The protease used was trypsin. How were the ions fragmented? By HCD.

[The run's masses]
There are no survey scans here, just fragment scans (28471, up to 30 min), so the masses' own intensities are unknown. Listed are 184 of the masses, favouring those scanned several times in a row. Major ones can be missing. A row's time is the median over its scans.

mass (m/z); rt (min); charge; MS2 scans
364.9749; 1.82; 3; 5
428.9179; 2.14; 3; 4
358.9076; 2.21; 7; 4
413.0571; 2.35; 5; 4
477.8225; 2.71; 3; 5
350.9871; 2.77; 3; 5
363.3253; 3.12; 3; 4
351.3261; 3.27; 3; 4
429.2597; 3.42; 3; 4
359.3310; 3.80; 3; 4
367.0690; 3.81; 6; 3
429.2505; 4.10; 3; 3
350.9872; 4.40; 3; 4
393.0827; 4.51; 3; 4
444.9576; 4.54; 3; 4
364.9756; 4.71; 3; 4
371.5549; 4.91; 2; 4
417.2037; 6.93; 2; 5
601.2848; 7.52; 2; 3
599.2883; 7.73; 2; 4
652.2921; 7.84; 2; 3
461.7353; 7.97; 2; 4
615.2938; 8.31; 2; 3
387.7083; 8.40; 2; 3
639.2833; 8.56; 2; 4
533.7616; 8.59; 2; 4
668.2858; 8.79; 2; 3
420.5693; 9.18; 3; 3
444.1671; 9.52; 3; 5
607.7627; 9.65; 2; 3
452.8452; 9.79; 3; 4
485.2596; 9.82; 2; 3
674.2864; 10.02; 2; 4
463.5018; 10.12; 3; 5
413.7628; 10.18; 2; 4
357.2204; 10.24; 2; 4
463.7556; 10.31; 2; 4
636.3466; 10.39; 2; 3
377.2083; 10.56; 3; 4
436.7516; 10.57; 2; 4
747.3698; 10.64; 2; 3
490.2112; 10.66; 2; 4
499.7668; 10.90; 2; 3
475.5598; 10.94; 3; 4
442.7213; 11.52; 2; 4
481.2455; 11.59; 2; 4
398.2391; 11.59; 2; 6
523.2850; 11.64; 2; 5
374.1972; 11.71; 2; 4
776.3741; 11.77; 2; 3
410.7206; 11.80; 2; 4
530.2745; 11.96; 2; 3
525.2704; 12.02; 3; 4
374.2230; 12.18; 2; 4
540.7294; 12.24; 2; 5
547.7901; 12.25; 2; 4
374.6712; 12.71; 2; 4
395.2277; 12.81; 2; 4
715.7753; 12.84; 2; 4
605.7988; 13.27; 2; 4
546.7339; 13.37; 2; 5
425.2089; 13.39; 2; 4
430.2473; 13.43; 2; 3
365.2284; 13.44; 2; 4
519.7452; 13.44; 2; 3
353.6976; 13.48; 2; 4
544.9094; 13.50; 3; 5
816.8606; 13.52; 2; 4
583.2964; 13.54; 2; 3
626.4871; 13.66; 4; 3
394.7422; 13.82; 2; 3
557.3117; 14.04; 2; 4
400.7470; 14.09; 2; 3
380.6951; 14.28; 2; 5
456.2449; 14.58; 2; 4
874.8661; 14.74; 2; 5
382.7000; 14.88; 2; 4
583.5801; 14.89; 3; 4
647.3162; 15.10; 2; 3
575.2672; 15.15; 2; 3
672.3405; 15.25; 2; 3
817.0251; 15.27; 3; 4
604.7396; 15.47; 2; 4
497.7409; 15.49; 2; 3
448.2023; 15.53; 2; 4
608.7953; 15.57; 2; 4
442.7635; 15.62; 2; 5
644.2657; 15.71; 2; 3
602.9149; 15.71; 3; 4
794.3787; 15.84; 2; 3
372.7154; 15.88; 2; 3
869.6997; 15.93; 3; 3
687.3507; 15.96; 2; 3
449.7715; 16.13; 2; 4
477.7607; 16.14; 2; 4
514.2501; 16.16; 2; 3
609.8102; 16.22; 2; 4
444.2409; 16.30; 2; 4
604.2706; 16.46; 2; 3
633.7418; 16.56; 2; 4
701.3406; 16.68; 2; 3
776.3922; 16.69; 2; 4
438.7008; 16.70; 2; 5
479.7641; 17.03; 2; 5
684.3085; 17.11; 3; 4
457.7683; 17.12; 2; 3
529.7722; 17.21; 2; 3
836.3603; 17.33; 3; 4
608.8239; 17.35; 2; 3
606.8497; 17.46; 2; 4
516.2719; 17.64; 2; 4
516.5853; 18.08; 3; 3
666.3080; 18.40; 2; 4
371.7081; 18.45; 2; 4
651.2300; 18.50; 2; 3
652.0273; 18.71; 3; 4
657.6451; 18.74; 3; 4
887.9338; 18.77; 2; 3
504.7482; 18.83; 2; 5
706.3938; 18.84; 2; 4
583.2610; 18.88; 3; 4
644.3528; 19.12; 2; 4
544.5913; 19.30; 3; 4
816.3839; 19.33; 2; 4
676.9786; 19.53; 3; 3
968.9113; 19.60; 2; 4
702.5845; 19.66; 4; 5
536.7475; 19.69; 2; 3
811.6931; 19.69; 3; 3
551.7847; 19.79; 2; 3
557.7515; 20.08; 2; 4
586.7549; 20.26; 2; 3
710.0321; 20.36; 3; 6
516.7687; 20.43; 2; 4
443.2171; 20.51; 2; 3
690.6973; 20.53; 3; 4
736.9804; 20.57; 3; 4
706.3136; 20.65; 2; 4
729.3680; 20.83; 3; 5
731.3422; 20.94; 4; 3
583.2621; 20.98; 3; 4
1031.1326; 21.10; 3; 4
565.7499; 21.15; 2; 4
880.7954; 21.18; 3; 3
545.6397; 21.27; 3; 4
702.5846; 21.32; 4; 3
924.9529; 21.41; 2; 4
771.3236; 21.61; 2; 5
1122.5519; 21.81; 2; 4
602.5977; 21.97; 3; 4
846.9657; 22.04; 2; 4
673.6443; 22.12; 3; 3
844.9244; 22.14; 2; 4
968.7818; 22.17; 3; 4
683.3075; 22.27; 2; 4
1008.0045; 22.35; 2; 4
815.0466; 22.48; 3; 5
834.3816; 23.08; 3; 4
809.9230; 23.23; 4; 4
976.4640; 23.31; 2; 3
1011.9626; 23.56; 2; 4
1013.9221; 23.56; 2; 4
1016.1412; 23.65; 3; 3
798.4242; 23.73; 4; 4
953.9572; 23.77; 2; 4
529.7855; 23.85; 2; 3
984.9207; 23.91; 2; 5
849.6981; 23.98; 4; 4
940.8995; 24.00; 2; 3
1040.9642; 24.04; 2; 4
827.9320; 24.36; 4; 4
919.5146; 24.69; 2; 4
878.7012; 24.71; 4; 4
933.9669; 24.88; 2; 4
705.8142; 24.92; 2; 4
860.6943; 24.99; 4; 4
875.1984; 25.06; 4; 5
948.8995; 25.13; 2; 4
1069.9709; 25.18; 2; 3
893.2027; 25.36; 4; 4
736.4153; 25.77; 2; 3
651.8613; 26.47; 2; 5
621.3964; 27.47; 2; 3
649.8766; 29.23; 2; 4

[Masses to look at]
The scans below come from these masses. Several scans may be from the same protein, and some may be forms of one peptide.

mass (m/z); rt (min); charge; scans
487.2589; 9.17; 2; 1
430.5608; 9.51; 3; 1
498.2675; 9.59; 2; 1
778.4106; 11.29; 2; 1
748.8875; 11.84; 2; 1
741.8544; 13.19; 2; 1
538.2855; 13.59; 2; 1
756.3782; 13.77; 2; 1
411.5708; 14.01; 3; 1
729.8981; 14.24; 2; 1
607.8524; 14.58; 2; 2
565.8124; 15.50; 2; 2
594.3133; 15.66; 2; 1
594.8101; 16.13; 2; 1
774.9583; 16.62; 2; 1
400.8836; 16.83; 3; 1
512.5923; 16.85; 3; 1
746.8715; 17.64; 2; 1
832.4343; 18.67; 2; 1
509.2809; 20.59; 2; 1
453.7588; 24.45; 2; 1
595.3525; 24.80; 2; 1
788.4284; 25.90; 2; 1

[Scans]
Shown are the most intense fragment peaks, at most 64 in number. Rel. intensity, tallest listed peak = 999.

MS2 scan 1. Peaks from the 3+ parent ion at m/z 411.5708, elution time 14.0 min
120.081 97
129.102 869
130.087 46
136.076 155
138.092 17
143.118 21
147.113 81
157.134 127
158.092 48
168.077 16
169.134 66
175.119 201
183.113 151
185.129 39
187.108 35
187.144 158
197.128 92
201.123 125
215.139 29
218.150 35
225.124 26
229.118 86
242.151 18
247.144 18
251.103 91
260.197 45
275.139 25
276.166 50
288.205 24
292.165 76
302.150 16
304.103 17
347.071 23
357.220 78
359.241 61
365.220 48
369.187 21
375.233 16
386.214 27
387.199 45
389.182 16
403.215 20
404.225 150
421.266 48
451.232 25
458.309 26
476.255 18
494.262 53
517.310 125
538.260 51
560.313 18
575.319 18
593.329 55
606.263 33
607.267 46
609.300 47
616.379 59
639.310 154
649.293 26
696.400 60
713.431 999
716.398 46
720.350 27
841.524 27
Marked peaks:
| m/z | ion |
|---|---|
| 136.076 | imm Y |
| 158.092 | y1-NH3+ |
| 169.134 | PV-CO internal |
| 175.119 | y1+ |
| 197.128 | PV internal |
| 201.123 | a2+ |
| 229.118 | b2+ |
| 242.151 | IQ internal |
| 276.166 | y2+ |
| 292.165 | YK internal |
| 357.220 | y6++ |
| 386.214 | y3-H2O+ |
| 387.199 | y3-NH3+ |
| 404.225 | y3+ |
| 421.266 | y7++ |
| 517.310 | y4+ |
| 560.313 | y9++ |
| 616.379 | y5+ |
| 696.400 | y6-NH3+ |
| 713.431 | y6+ |
| 716.398 | b6+ |
| 841.524 | y7+ |
What it could be:
1. LDYKPVIQTR, probability 99%

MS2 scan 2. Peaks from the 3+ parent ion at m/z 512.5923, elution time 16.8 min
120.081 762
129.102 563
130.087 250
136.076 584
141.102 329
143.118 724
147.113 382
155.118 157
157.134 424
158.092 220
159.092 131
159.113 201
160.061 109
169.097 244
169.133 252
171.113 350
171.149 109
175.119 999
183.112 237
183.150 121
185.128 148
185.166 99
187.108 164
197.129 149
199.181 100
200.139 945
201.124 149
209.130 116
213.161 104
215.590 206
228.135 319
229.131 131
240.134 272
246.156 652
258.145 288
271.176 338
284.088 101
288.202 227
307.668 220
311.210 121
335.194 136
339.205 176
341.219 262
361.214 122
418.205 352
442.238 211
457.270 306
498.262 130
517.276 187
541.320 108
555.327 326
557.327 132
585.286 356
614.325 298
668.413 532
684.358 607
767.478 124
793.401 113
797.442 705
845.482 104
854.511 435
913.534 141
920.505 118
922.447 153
Marked peaks:
| m/z | ion |
|---|---|
| 143.118 | a2+ |
| 158.092 | y1-NH3+ |
| 159.092 | imm W |
| 171.113 | b2+ |
| 175.119 | y1+ |
| 229.131 | y2-NH3+ |
| 246.156 | y2+ |
| 307.668 | y6++ |
| 418.205 | y4+ |
| 517.276 | y5+ |
| 614.325 | y6+ |
| 793.401 | b7+ |
| 922.447 | b8+ |
What it could be:
1. VAIHWEGEPVGDAR, probability 99%

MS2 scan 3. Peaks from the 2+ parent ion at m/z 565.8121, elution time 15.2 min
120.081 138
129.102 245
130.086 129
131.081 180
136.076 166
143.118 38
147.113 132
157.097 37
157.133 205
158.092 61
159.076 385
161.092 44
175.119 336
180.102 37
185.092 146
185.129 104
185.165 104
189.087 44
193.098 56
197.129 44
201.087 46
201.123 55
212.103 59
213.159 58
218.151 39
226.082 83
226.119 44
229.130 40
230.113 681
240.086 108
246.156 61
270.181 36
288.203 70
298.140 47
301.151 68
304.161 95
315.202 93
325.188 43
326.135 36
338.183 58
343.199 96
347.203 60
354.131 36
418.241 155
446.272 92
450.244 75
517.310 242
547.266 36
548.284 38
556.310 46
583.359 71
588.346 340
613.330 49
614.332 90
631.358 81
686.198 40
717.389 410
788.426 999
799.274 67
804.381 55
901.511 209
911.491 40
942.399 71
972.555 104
Marked peaks:
| m/z | ion |
|---|---|
| 131.081 | a2+ |
| 157.133 | AI-CO internal |
| 158.092 | y1-NH3+ |
| 159.076 | b2+ |
| 175.119 | y1+ |
| 185.129 | AI internal |
| 201.087 | AE internal |
| 212.103 | b3-H2O+ |
| 229.130 | y2-NH3+ |
| 230.113 | b3+ |
| 246.156 | y2+ |
| 315.202 | a4+ |
| 325.188 | b4-H2O+ |
| 343.199 | b4+ |
| 347.203 | y3+ |
| 418.241 | y4+ |
| 517.310 | y5+ |
| 588.346 | y6+ |
| 717.389 | y7+ |
| 788.426 | y8+ |
| 901.511 | y9+ |
| 972.555 | y10+ |
What it could be:
1. SAAIAEAVATAR, probability 99%

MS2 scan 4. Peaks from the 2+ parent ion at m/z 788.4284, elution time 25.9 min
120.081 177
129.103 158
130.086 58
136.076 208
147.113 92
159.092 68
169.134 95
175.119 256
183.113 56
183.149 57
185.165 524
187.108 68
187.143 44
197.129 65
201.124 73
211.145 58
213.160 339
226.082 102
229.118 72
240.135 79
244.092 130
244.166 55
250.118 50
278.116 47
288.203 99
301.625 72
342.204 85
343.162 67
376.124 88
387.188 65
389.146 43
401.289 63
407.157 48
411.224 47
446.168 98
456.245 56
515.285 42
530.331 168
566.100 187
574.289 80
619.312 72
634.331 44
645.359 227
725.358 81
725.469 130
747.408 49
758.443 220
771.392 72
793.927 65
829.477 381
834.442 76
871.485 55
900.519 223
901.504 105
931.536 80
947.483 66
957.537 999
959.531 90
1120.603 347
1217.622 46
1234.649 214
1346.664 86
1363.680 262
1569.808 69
Marked peaks:
| m/z | ion |
|---|---|
| 136.076 | imm Y |
| 175.119 | y1+ |
| 185.165 | a2+ |
| 201.124 | VE-CO internal |
| 213.160 | b2+ |
| 226.082 | EN-H2O internal |
| 229.118 | VE internal |
| 244.092 | EN internal |
| 250.118 | NY-CO internal |
| 278.116 | NY internal |
| 288.203 | y2+ |
| 342.204 | b3+ |
| 343.162 | VEN internal |
| 389.146 | ENY-H2O internal |
| 401.289 | y3+ |
| 407.157 | ENY internal |
| 456.245 | b4+ |
| 530.331 | y4+ |
| 619.312 | b5+ |
| 645.359 | y5+ |
| 758.443 | y6+ |
| 829.477 | y7+ |
| 900.519 | y8+ |
| 957.537 | y9+ |
| 1120.603 | y10+ |
| 1217.622 | y11-NH3+ |
| 1234.649 | y11+ |
| 1346.664 | y12-NH3+ |
| 1363.680 | y12+ |
What it could be:
1. LVENYGAALDEILR, probability 90%

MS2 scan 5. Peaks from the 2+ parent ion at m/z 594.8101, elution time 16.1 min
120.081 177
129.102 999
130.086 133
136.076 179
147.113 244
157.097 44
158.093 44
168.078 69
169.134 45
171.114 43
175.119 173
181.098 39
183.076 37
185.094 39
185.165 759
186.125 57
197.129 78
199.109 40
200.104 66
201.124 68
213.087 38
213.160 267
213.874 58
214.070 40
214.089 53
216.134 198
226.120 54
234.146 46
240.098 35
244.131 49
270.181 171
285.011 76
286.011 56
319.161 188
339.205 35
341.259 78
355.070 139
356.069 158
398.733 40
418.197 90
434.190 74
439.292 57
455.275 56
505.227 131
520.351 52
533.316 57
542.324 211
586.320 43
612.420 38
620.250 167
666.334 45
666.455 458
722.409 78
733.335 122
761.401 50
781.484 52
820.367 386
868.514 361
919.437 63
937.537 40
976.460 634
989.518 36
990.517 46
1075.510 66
Marked peaks:
| m/z | ion |
|---|---|
| 129.102 | y1-H2O+ |
| 130.086 | y1-NH3+ |
| 147.113 | y1+ |
| 157.097 | VG internal |
| 185.165 | a2+ |
| 201.124 | SI internal |
| 213.160 | b2+ |
| 244.131 | y2-H2O+ |
| 270.181 | b3+ |
| 319.161 | y3+ |
| 434.190 | y4+ |
| 505.227 | y5+ |
| 620.250 | y6+ |
| 733.335 | y7+ |
| 820.367 | y8+ |
| 919.437 | y9+ |
| 976.460 | y10+ |
What it could be:
1. LVGVSIDADGDK, probability 99%

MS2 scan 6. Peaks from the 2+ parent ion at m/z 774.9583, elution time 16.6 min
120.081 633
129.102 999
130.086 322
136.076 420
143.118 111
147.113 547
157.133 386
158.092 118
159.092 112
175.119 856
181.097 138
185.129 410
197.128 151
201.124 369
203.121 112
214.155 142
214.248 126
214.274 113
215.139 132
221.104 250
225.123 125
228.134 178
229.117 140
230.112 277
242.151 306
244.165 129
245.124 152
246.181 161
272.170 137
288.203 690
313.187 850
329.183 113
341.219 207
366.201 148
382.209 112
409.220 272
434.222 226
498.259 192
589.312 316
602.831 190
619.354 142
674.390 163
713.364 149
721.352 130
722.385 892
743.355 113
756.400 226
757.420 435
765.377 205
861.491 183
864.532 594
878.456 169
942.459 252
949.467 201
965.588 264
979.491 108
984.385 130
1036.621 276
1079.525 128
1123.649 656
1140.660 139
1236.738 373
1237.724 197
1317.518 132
Marked peaks:
| m/z | ion |
|---|---|
| 129.102 | y1-H2O+ |
| 130.086 | y1-NH3+ |
| 147.113 | y1+ |
| 157.133 | a2+ |
| 185.129 | b2+ |
| 246.181 | y2+ |
| 313.187 | b3+ |
| 329.183 | QLS internal |
| 409.220 | AHTV internal |
| 619.354 | PAHTVI internal |
| 674.390 | y13-NH3++ |
| 864.532 | y8+ |
| 965.588 | y9+ |
| 1036.621 | y10+ |
| 1123.649 | y11+ |
| 1236.738 | y12+ |
What it could be:
1. ALQLSATPAHTVIVK, probability 99%

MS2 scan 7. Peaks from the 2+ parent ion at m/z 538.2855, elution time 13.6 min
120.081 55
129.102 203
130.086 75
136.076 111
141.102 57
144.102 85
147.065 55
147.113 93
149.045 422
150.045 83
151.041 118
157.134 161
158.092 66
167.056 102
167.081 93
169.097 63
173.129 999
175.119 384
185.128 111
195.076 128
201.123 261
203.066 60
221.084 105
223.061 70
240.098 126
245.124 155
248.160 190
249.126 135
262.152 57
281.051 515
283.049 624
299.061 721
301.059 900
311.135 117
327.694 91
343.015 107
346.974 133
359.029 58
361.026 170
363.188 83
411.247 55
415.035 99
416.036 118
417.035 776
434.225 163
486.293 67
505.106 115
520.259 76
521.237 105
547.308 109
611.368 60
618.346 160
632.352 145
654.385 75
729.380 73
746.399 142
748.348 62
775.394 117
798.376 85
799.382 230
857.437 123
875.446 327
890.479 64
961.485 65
Marked peaks:
| m/z | ion |
|---|---|
| 129.102 | y1-H2O+ |
| 130.086 | y1-NH3+ |
| 147.113 | y1+ |
| 173.129 | a2+ |
| 201.123 | b2+ |
| 248.160 | y2+ |
| 363.188 | y3+ |
| 434.225 | y4+ |
| 547.308 | y5+ |
| 618.346 | y6+ |
| 729.380 | y7-NH3+ |
| 746.399 | y7+ |
| 857.437 | y8-H2O+ |
| 875.446 | y8+ |
What it could be:
1. TVEQALADTK, probability 99%

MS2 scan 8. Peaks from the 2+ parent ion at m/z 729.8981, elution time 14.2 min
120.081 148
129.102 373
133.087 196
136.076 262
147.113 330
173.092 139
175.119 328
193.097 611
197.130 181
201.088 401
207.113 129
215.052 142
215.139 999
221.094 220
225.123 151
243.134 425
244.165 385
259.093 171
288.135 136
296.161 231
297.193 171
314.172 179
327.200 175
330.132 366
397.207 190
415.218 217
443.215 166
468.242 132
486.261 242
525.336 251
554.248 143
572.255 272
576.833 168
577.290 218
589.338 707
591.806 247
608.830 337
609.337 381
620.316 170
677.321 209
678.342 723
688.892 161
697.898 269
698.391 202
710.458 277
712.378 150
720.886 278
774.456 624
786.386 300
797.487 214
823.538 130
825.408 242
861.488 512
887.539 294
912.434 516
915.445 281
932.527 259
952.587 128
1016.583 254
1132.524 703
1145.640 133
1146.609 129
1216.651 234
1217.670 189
Marked peaks:
| m/z | ion |
|---|---|
| 129.102 | y1-H2O+ |
| 147.113 | y1+ |
| 215.139 | a2+ |
| 225.123 | b2-H2O+ |
| 243.134 | b2+ |
| 296.161 | b3-H2O+ |
| 314.172 | b3+ |
| 330.132 | AEE internal |
| 415.218 | a4+ |
| 443.215 | b4+ |
| 525.336 | y5-CH4SO+ |
| 554.248 | b5-H2O+ |
| 572.255 | b5+ |
| 576.833 | y11-CH4SO++ |
| 589.338 | y5+ |
| 608.830 | y11++ |
| 609.337 | y11++ M+1 |
| 697.898 | prec-CH4SO++ |
| 710.458 | y7-CH4SO+ |
| 720.886 | prec-H2O++ |
| 774.456 | y7+ |
| 823.538 | y8-CH4SO+ |
| 887.539 | y8+ |
| 952.587 | y9-CH4SO+ |
| 1016.583 | y9+ |
| 1216.651 | y11+ |
What it could be:
1. EIAEEIGKPVM(ox)VK, probability 99%

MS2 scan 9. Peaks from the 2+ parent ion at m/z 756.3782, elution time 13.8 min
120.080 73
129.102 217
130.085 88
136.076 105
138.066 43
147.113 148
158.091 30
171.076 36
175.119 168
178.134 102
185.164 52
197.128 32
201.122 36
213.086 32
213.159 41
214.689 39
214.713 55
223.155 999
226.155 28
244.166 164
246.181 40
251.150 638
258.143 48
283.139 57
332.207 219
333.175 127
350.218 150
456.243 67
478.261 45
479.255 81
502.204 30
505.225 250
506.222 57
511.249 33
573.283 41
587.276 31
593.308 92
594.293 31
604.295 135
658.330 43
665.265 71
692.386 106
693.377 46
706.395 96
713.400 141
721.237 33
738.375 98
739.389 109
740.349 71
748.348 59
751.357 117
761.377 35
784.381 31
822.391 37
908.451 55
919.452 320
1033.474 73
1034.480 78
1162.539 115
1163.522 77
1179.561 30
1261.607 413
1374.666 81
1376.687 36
Marked peaks:
| m/z | ion |
|---|---|
| 120.080 | imm F |
| 129.102 | y1-H2O+ |
| 130.085 | y1-NH3+ |
| 147.113 | y1+ |
| 185.164 | IV-CO internal |
| 213.159 | IV internal |
| 223.155 | a2+ |
| 251.150 | b2+ |
| 258.143 | y2-H2O+ |
| 283.139 | NPA internal |
| 332.207 | b3-H2O+ |
| 333.175 | y3+ |
| 350.218 | b3+ |
| 456.243 | IVEN internal |
| 479.255 | b4+ |
| 505.225 | y5+ |
| 587.276 | y6-NH3+ |
| 593.308 | b5+ |
| 604.295 | y6+ |
| 751.357 | y7+ |
| 822.391 | y8+ |
| 908.451 | b8+ |
| 919.452 | y9+ |
| 1162.539 | y11+ |
| 1179.561 | b11+ |
| 1261.607 | y12+ |
| 1374.666 | y13+ |
What it could be:
1. HIVENPAFVGDGEK, probability 99%

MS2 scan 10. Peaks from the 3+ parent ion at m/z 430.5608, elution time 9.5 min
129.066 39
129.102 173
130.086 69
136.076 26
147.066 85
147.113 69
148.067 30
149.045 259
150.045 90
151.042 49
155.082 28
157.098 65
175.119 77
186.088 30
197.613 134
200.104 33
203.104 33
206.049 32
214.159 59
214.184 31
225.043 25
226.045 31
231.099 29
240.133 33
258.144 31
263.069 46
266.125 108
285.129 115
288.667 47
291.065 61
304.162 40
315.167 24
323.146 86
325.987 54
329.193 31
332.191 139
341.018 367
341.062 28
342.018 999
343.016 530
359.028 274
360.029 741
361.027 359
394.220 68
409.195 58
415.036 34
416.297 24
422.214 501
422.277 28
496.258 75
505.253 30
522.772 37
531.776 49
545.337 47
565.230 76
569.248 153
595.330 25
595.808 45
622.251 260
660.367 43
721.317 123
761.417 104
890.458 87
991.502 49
Marked peaks:
| m/z | ion |
|---|---|
| 129.102 | a2+ |
| 157.098 | b2+ |
| 175.119 | y1+ |
| 304.162 | y2+ |
| 496.258 | y8++ |
| 522.772 | y9-H2O++ |
| 531.776 | y9++ |
| 545.337 | y4+ |
| 595.808 | y11++ |
| 660.367 | y5+ |
| 761.417 | y6+ |
| 890.458 | y7+ |
| 991.502 | y8+ |
What it could be:
1. VGAATETDLKER, probability 90%

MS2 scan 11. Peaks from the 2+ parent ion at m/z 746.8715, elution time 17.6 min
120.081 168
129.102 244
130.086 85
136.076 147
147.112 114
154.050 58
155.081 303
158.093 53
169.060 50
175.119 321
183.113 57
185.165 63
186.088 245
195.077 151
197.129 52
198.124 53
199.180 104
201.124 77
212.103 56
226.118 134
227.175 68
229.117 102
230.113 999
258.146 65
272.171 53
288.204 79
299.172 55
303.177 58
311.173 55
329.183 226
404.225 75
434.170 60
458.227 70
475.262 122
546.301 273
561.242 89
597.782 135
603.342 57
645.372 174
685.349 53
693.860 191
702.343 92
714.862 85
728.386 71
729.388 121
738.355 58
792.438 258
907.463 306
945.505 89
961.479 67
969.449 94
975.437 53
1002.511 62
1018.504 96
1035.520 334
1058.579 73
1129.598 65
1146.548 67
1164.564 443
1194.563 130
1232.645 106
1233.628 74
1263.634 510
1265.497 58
Marked peaks:
| m/z | ion |
|---|---|
| 120.081 | imm F |
| 158.093 | y1-NH3+ |
| 175.119 | y1+ |
| 201.124 | VE-CO internal |
| 212.103 | b2-H2O+ |
| 229.117 | VE internal |
| 230.113 | b2+ |
| 303.177 | y3+ |
| 311.173 | b3-H2O+ |
| 329.183 | b3+ |
| 404.225 | y4+ |
| 458.227 | b4+ |
| 475.262 | y5+ |
| 546.301 | y6+ |
| 645.372 | y7+ |
| 738.355 | prec-NH3++ |
| 792.438 | y8+ |
| 907.463 | y9+ |
| 1035.520 | y10+ |
| 1146.548 | y11-H2O+ |
| 1164.564 | y11+ |
| 1263.634 | y12+ |
What it could be:
1. TQVEQDFVAATGAR, probability 99%

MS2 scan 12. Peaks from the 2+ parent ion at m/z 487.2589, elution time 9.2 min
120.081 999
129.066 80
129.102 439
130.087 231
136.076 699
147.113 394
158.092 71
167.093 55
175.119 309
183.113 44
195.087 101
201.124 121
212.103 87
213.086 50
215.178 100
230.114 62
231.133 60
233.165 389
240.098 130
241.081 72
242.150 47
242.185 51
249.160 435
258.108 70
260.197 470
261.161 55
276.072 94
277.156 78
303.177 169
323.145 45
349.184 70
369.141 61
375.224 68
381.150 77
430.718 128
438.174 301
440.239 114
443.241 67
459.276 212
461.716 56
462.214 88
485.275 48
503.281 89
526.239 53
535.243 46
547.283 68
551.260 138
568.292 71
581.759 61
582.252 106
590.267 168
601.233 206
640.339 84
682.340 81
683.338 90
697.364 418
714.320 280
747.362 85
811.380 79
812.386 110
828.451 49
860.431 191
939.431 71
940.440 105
Marked peaks:
| m/z | ion |
|---|---|
| 129.102 | y1-H2O+ |
| 130.087 | y1-NH3+ |
| 136.076 | imm Y |
| 147.113 | y1+ |
| 242.185 | y2-H2O+ |
| 249.160 | a2+ |
| 260.197 | y2+ |
| 277.156 | b2+ |
| 323.145 | GHQ internal |
| 349.184 | y6++ |
| 375.224 | y3+ |
| 381.150 | HQD internal |
| 430.718 | y7++ |
| 438.174 | GHQD internal |
| 485.275 | y4-H2O+ |
| 503.281 | y4+ |
| 640.339 | y5+ |
| 697.364 | y6+ |
| 714.320 | b6+ |
| 860.431 | y7+ |
What it could be:
1. LYGHQDIK, probability 99%
Further peaks fit a co-eluting peptide: FLQEQENQHQR/3 at m/z 486.23, with y1+ 175.119, b2+ 261.161, y2+ 303.177, y3+ 440.239, y4+ 568.292, y5+ 682.340, y6+ 811.380

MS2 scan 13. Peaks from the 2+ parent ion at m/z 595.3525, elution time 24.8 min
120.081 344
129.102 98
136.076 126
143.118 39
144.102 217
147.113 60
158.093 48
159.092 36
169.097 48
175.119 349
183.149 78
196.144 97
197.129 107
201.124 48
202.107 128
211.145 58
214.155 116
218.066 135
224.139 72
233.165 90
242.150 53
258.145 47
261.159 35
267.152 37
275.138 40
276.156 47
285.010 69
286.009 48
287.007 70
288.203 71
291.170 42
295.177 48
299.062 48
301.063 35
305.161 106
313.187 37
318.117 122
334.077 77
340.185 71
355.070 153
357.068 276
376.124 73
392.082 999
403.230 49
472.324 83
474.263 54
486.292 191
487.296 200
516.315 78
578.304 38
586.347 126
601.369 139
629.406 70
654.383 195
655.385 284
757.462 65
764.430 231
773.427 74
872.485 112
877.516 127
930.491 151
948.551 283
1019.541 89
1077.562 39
Marked peaks:
| m/z | ion |
|---|---|
| 136.076 | imm Y |
| 158.093 | y1-NH3+ |
| 175.119 | y1+ |
| 214.155 | a2+ |
| 224.139 | b2-H2O+ |
| 242.150 | b2+ |
| 288.203 | y2+ |
| 295.177 | b3-H2O+ |
| 313.187 | b3+ |
| 472.324 | y4+ |
| 586.347 | prec-H2O++ |
| 601.369 | y5+ |
| 764.430 | y6+ |
| 877.516 | y7+ |
| 948.551 | y8+ |
What it could be:
1. QLALYEALIR, probability 99%

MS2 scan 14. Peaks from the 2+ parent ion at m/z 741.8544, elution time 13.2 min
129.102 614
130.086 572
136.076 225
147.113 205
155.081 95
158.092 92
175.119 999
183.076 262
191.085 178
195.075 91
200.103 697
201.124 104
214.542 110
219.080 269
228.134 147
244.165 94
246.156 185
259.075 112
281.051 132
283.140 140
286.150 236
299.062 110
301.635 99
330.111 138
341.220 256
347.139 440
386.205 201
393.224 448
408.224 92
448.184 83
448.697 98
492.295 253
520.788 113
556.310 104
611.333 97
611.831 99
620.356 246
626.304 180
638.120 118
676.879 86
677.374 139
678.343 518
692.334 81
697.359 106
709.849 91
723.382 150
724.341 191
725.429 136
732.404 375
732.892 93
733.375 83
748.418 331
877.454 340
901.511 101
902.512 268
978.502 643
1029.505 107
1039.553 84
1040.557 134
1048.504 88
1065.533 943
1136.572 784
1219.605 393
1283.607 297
Marked peaks:
| m/z | ion |
|---|---|
| 158.092 | y1-NH3+ |
| 175.119 | y1+ |
| 183.076 | b2-NH3+ |
| 191.085 | M(ox)A-CO internal |
| 200.103 | b2+ |
| 219.080 | M(ox)A internal |
| 228.134 | QV internal |
| 246.156 | y2+ |
| 283.140 | b3-CH4SO+ |
| 330.111 | b3-NH3+ |
| 347.139 | b3+ |
| 393.224 | y3+ |
| 492.295 | y4+ |
| 620.356 | y5+ |
| 748.418 | y6+ |
| 877.454 | y7+ |
| 978.502 | y8+ |
| 1048.504 | y9-NH3+ |
| 1065.533 | y9+ |
| 1136.572 | y10+ |
| 1219.605 | y11-CH4SO+ |
| 1283.607 | y11+ |
What it could be:
1. AQM(ox)ASTEQQVFAR, probability 99%

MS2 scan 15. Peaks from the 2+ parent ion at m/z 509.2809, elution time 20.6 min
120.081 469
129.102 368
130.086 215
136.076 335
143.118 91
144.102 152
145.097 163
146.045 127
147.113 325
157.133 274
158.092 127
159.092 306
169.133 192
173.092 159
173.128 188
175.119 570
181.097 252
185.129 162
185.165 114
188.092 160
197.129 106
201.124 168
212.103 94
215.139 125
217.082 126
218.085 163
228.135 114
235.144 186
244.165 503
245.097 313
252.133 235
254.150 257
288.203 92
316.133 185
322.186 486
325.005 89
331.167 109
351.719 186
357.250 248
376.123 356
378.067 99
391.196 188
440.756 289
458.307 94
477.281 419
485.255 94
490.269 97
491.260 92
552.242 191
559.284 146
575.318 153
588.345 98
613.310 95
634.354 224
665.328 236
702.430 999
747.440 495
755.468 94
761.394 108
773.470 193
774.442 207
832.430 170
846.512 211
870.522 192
Marked peaks:
| m/z | ion |
|---|---|
| 120.081 | imm F |
| 158.092 | y1-NH3+ |
| 175.119 | y1+ |
| 181.097 | b2-CH4SO+ |
| 245.097 | b2+ |
| 252.133 | b3-CH4SO+ |
| 288.203 | y2+ |
| 316.133 | b3+ |
| 351.719 | y6++ |
| 458.307 | y4+ |
| 477.281 | prec-CH4SO++ |
| 588.345 | y5-NH3+ |
| 702.430 | y6+ |
| 773.470 | y7+ |
| 870.522 | y8+ |
What it could be:
1. M(ox)PAPFGLIR, probability 99%
Further peaks fit a co-eluting peptide: ATVLNYLPK/2 at m/z 509.80, with y1+ 147.113, b2+ 173.092, y2+ 244.165, y3+ 357.250, y5+ 634.354, y6+ 747.440, y7+ 846.512

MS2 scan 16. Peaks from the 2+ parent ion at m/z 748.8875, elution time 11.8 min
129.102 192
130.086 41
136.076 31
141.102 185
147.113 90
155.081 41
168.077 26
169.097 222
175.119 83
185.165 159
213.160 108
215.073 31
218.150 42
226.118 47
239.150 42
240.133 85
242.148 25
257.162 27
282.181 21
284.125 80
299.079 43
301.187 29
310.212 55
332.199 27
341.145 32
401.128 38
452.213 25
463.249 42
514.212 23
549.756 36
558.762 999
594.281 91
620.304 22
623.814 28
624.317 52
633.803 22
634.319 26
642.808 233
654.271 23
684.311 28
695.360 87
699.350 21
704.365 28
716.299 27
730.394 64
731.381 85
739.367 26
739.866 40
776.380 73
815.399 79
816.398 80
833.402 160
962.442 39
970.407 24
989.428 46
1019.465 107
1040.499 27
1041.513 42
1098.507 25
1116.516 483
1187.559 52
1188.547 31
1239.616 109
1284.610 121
Marked peaks:
| m/z | ion |
|---|---|
| 129.102 | y1-H2O+ |
| 130.086 | y1-NH3+ |
| 141.102 | PA-CO internal |
| 147.113 | y1+ |
| 155.081 | PG internal |
| 169.097 | PA internal |
| 185.165 | a2+ |
| 213.160 | b2+ |
| 226.118 | APG internal |
| 257.162 | y2-H2O+ |
| 282.181 | LPA internal |
| 284.125 | PGE internal |
| 310.212 | b3+ |
| 341.145 | PGEG internal |
| 452.213 | PAPGE internal |
| 463.249 | y4+ |
| 549.756 | y11-H2O++ |
| 558.762 | y11++ |
| 594.281 | y12++ |
| 633.803 | y13-H2O++ |
| 642.808 | y13++ |
| 699.350 | y14++ |
| 776.380 | y7+ |
| 833.402 | y8+ |
| 962.442 | y9+ |
| 1019.465 | y10+ |
| 1098.507 | y11-H2O+ |
| 1116.516 | y11+ |
| 1187.559 | y12+ |
| 1284.610 | y13+ |
What it could be:
1. VLPAPGEGPSESTQK, probability 99%

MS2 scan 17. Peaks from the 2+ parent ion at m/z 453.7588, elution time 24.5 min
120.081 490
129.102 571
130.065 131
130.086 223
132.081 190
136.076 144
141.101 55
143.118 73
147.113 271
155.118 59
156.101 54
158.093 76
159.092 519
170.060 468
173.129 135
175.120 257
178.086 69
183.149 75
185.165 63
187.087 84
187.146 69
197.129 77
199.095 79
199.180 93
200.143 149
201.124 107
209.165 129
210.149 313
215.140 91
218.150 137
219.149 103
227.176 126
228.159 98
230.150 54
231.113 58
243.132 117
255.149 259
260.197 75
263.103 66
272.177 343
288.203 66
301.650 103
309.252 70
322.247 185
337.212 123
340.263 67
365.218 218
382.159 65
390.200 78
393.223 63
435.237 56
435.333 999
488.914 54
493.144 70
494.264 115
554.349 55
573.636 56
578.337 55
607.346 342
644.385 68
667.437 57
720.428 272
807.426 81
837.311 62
Marked peaks:
| m/z | ion |
|---|---|
| 120.081 | imm F |
| 129.102 | y1-H2O+ |
| 130.086 | y1-NH3+ |
| 147.113 | y1+ |
| 159.092 | imm W |
| 201.124 | y2-NH3+ |
| 218.150 | y2+ |
| 272.177 | a2+ |
| 365.218 | y3+ |
| 390.200 | LEF internal |
| 494.264 | y4+ |
| 607.346 | y5+ |
| 720.428 | y6+ |
What it could be:
1. WLLEFAK, probability 99%

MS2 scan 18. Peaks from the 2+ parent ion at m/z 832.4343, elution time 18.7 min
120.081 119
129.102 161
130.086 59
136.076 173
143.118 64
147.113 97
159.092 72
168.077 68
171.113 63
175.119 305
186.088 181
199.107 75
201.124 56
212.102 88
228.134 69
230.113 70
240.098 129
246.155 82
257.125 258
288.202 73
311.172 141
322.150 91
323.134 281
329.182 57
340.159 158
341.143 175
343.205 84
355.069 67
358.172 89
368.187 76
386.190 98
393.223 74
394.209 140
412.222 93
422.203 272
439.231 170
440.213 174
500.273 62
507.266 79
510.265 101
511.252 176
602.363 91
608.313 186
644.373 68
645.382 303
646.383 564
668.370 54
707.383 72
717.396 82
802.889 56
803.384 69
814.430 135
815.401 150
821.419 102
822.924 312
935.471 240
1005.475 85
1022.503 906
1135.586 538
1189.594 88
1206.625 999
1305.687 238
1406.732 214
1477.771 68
Marked peaks:
| m/z | ion |
|---|---|
| 120.081 | imm F |
| 143.118 | VA-CO internal |
| 168.077 | b2-H2O+ |
| 171.113 | VA internal |
| 175.119 | y1+ |
| 186.088 | b2+ |
| 201.124 | TV internal |
| 212.102 | GAT-H2O internal |
| 230.113 | GAT internal |
| 240.098 | b3-NH3+ |
| 246.155 | y2+ |
| 257.125 | b3+ |
| 329.182 | GATV internal |
| 340.159 | b4-H2O+ |
| 341.143 | b4-NH3+ |
| 358.172 | b4+ |
| 393.223 | y3+ |
| 439.231 | b5-H2O+ |
| 440.213 | b5-NH3+ |
| 507.266 | y4+ |
| 510.265 | b6-H2O+ |
| 511.252 | b6-NH3+ |
| 608.313 | y5+ |
| 707.383 | y6+ |
| 821.419 | y7+ |
| 822.924 | prec-H2O++ |
| 935.471 | y8+ |
| 1005.475 | y9-NH3+ |
| 1022.503 | y9+ |
| 1135.586 | y10+ |
| 1189.594 | y11-NH3+ |
| 1206.625 | y11+ |
| 1305.687 | y12+ |
| 1406.732 | y13+ |
| 1477.771 | y14+ |
What it could be:
1. QGATVALSNNVTNFAR with an M+1 precursor, probability 99%

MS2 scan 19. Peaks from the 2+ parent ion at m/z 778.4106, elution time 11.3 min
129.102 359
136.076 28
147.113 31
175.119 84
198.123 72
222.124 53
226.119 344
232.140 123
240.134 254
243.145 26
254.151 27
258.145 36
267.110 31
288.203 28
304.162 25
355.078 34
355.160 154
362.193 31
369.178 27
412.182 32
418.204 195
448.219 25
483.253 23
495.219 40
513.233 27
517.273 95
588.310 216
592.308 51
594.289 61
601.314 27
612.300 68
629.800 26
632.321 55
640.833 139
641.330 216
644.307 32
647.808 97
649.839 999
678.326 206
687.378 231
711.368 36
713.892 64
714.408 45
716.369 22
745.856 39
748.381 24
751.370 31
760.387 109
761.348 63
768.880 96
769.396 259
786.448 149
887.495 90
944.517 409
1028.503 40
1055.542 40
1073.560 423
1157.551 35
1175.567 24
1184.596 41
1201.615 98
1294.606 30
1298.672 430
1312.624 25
Marked peaks:
| m/z | ion |
|---|---|
| 175.119 | y1+ |
| 198.123 | PQ-CO internal |
| 226.119 | PQ internal |
| 232.140 | y2+ |
| 240.134 | b2-H2O+ |
| 258.145 | b2+ |
| 355.160 | PQE internal |
| 412.182 | PQEG internal |
| 418.204 | y4+ |
| 483.253 | b4+ |
| 513.233 | PQEGT internal |
| 517.273 | y5+ |
| 588.310 | y6+ |
| 592.308 | y12-H2O++ |
| 594.289 | b5-H2O+ |
| 601.314 | y12++ |
| 612.300 | b5+ |
| 640.833 | y13-H2O++ |
| 641.330 | y13-NH3++ |
| 649.839 | y13++ |
| 687.378 | y7+ |
| 713.892 | y14++ |
| 769.396 | prec-H2O++ |
| 786.448 | y8+ |
| 887.495 | y9+ |
| 944.517 | y10+ |
| 1055.542 | y11-H2O+ |
| 1073.560 | y11+ |
| 1184.596 | y12-NH3+ |
| 1201.615 | y12+ |
| 1298.672 | y13+ |
What it could be:
1. EKPQEGTVVAVGEGR, probability 99%

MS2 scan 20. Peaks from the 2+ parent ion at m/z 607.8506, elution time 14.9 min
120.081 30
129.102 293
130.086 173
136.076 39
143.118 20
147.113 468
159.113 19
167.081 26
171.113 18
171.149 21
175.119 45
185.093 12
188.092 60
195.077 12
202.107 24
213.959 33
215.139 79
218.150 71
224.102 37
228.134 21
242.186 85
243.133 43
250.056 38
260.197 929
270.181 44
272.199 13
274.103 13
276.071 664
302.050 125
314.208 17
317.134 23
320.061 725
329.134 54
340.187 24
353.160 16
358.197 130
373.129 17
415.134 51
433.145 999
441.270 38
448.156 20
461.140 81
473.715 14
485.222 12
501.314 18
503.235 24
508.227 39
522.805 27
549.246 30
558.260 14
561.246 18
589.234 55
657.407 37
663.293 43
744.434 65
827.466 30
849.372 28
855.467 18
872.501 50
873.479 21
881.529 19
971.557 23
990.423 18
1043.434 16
Marked peaks:
| m/z | ion |
|---|---|
| 175.119 | y1+ |
| 215.139 | a2+ |
| 243.133 | b2+ |
| 314.208 | a3+ |
| 501.314 | y5+ |
| 657.407 | y7+ |
| 744.434 | y8+ |
| 855.467 | y9-NH3+ |
| 872.501 | y9+ |
| 971.557 | y10+ |
What it could be:
1. EIVQSGVVAVGR with an M+1 precursor, probability 60%

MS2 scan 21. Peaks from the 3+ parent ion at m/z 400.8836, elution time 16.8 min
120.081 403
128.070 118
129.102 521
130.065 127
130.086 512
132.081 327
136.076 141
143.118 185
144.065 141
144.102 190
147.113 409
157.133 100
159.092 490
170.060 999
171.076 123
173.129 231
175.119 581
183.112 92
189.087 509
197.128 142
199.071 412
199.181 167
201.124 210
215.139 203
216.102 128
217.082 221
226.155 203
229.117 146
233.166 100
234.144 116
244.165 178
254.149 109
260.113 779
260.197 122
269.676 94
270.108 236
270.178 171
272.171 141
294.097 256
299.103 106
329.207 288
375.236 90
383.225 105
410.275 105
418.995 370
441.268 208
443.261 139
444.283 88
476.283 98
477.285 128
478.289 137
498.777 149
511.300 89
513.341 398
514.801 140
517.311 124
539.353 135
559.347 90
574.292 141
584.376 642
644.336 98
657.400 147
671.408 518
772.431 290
Marked peaks:
| m/z | ion |
|---|---|
| 129.102 | y1-H2O+ |
| 130.086 | y1-NH3+ |
| 147.113 | y1+ |
| 159.092 | imm W |
| 234.144 | y2+ |
| 329.207 | y6++ |
| 443.261 | y8++ |
| 444.283 | y4+ |
| 498.777 | y9-H2O++ |
| 657.400 | y6+ |
| 772.431 | y7+ |
What it could be:
1. WELDGRPLSK, probability 95%

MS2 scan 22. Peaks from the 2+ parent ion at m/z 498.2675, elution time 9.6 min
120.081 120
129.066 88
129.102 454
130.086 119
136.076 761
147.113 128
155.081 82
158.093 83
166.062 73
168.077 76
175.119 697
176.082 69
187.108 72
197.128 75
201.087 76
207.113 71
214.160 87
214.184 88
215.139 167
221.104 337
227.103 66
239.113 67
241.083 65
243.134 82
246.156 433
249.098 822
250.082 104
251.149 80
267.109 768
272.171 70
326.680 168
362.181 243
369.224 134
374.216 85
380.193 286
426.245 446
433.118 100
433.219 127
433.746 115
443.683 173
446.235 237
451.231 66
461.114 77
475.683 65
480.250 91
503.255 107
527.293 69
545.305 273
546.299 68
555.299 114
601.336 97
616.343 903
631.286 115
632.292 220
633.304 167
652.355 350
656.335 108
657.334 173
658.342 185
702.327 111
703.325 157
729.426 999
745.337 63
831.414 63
Marked peaks:
| m/z | ion |
|---|---|
| 158.093 | y1-NH3+ |
| 175.119 | y1+ |
| 201.087 | AE internal |
| 239.113 | a2+ |
| 246.156 | y2+ |
| 249.098 | b2-H2O+ |
| 251.149 | HL internal |
| 267.109 | b2+ |
| 362.181 | b3-H2O+ |
| 380.193 | b3+ |
| 433.219 | b4-H2O+ |
| 433.746 | y8++ |
| 446.235 | y4+ |
| 451.231 | b4+ |
| 527.293 | y5-H2O+ |
| 545.305 | y5+ |
| 616.343 | y6+ |
| 729.426 | y7+ |
What it could be:
1. EHLAVAEAR, probability 99%

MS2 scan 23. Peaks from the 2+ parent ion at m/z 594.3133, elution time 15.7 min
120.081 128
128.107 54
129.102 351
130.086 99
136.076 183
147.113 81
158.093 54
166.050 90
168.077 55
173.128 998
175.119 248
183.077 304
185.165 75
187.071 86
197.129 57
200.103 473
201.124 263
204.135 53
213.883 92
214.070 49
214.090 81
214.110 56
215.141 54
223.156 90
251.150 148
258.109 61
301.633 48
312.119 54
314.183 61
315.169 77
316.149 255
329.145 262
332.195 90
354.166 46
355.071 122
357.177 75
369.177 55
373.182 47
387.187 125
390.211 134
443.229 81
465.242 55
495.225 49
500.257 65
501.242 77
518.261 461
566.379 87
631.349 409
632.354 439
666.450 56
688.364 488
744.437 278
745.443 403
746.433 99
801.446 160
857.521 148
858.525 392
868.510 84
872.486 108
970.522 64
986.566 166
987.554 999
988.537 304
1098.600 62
Marked peaks:
| m/z | ion |
|---|---|
| 129.102 | y1-H2O+ |
| 130.086 | y1-NH3+ |
| 147.113 | y1+ |
| 173.128 | a2+ |
| 201.124 | b2+ |
| 204.135 | y2+ |
| 314.183 | y3-H2O+ |
| 315.169 | y3-NH3+ |
| 316.149 | b3+ |
| 332.195 | y3+ |
| 357.177 | DALG internal |
| 369.177 | b4-H2O+ |
| 387.187 | b4+ |
| 443.229 | y4-H2O+ |
| 518.261 | y5+ |
| 631.349 | y6+ |
| 688.364 | y7+ |
| 801.446 | y8+ |
| 872.486 | y9+ |
What it could be:
1. TVDALGIGEQGK, probability 90%
Further peaks fit a co-eluting peptide: AQELLLQSQR/2 at m/z 593.33, with y1+ 175.119, b2+ 200.103, b3+ 329.145, y3+ 390.211, y6+ 744.437, y7+ 857.521, y8+ 986.566

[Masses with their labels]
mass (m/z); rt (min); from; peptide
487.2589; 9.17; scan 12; LYGHQDIK
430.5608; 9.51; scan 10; VGAATETDLKER
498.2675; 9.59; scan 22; EHLAVAEAR
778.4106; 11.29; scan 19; EKPQEGTVVAVGEGR
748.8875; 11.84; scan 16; VLPAPGEGPSESTQK
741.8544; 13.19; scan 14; AQM(ox)ASTEQQVFAR
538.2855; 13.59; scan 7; TVEQALADTK
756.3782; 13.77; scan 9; HIVENPAFVGDGEK
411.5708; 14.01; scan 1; LDYKPVIQTR
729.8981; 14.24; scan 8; EIAEEIGKPVM(ox)VK
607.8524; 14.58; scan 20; EIVQSGVVAVGR with an M+1 precursor (uncertain)
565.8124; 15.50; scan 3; SAAIAEAVATAR
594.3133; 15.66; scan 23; TVDALGIGEQGK
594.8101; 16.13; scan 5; LVGVSIDADGDK
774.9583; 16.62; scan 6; ALQLSATPAHTVIVK
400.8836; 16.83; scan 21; WELDGRPLSK
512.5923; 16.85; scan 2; VAIHWEGEPVGDAR
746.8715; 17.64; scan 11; TQVEQDFVAATGAR
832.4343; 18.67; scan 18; QGATVALSNNVTNFAR with an M+1 precursor
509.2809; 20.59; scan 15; M(ox)PAPFGLIR
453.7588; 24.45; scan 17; WLLEFAK
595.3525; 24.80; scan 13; QLALYEALIR
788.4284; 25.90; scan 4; LVENYGAALDEILR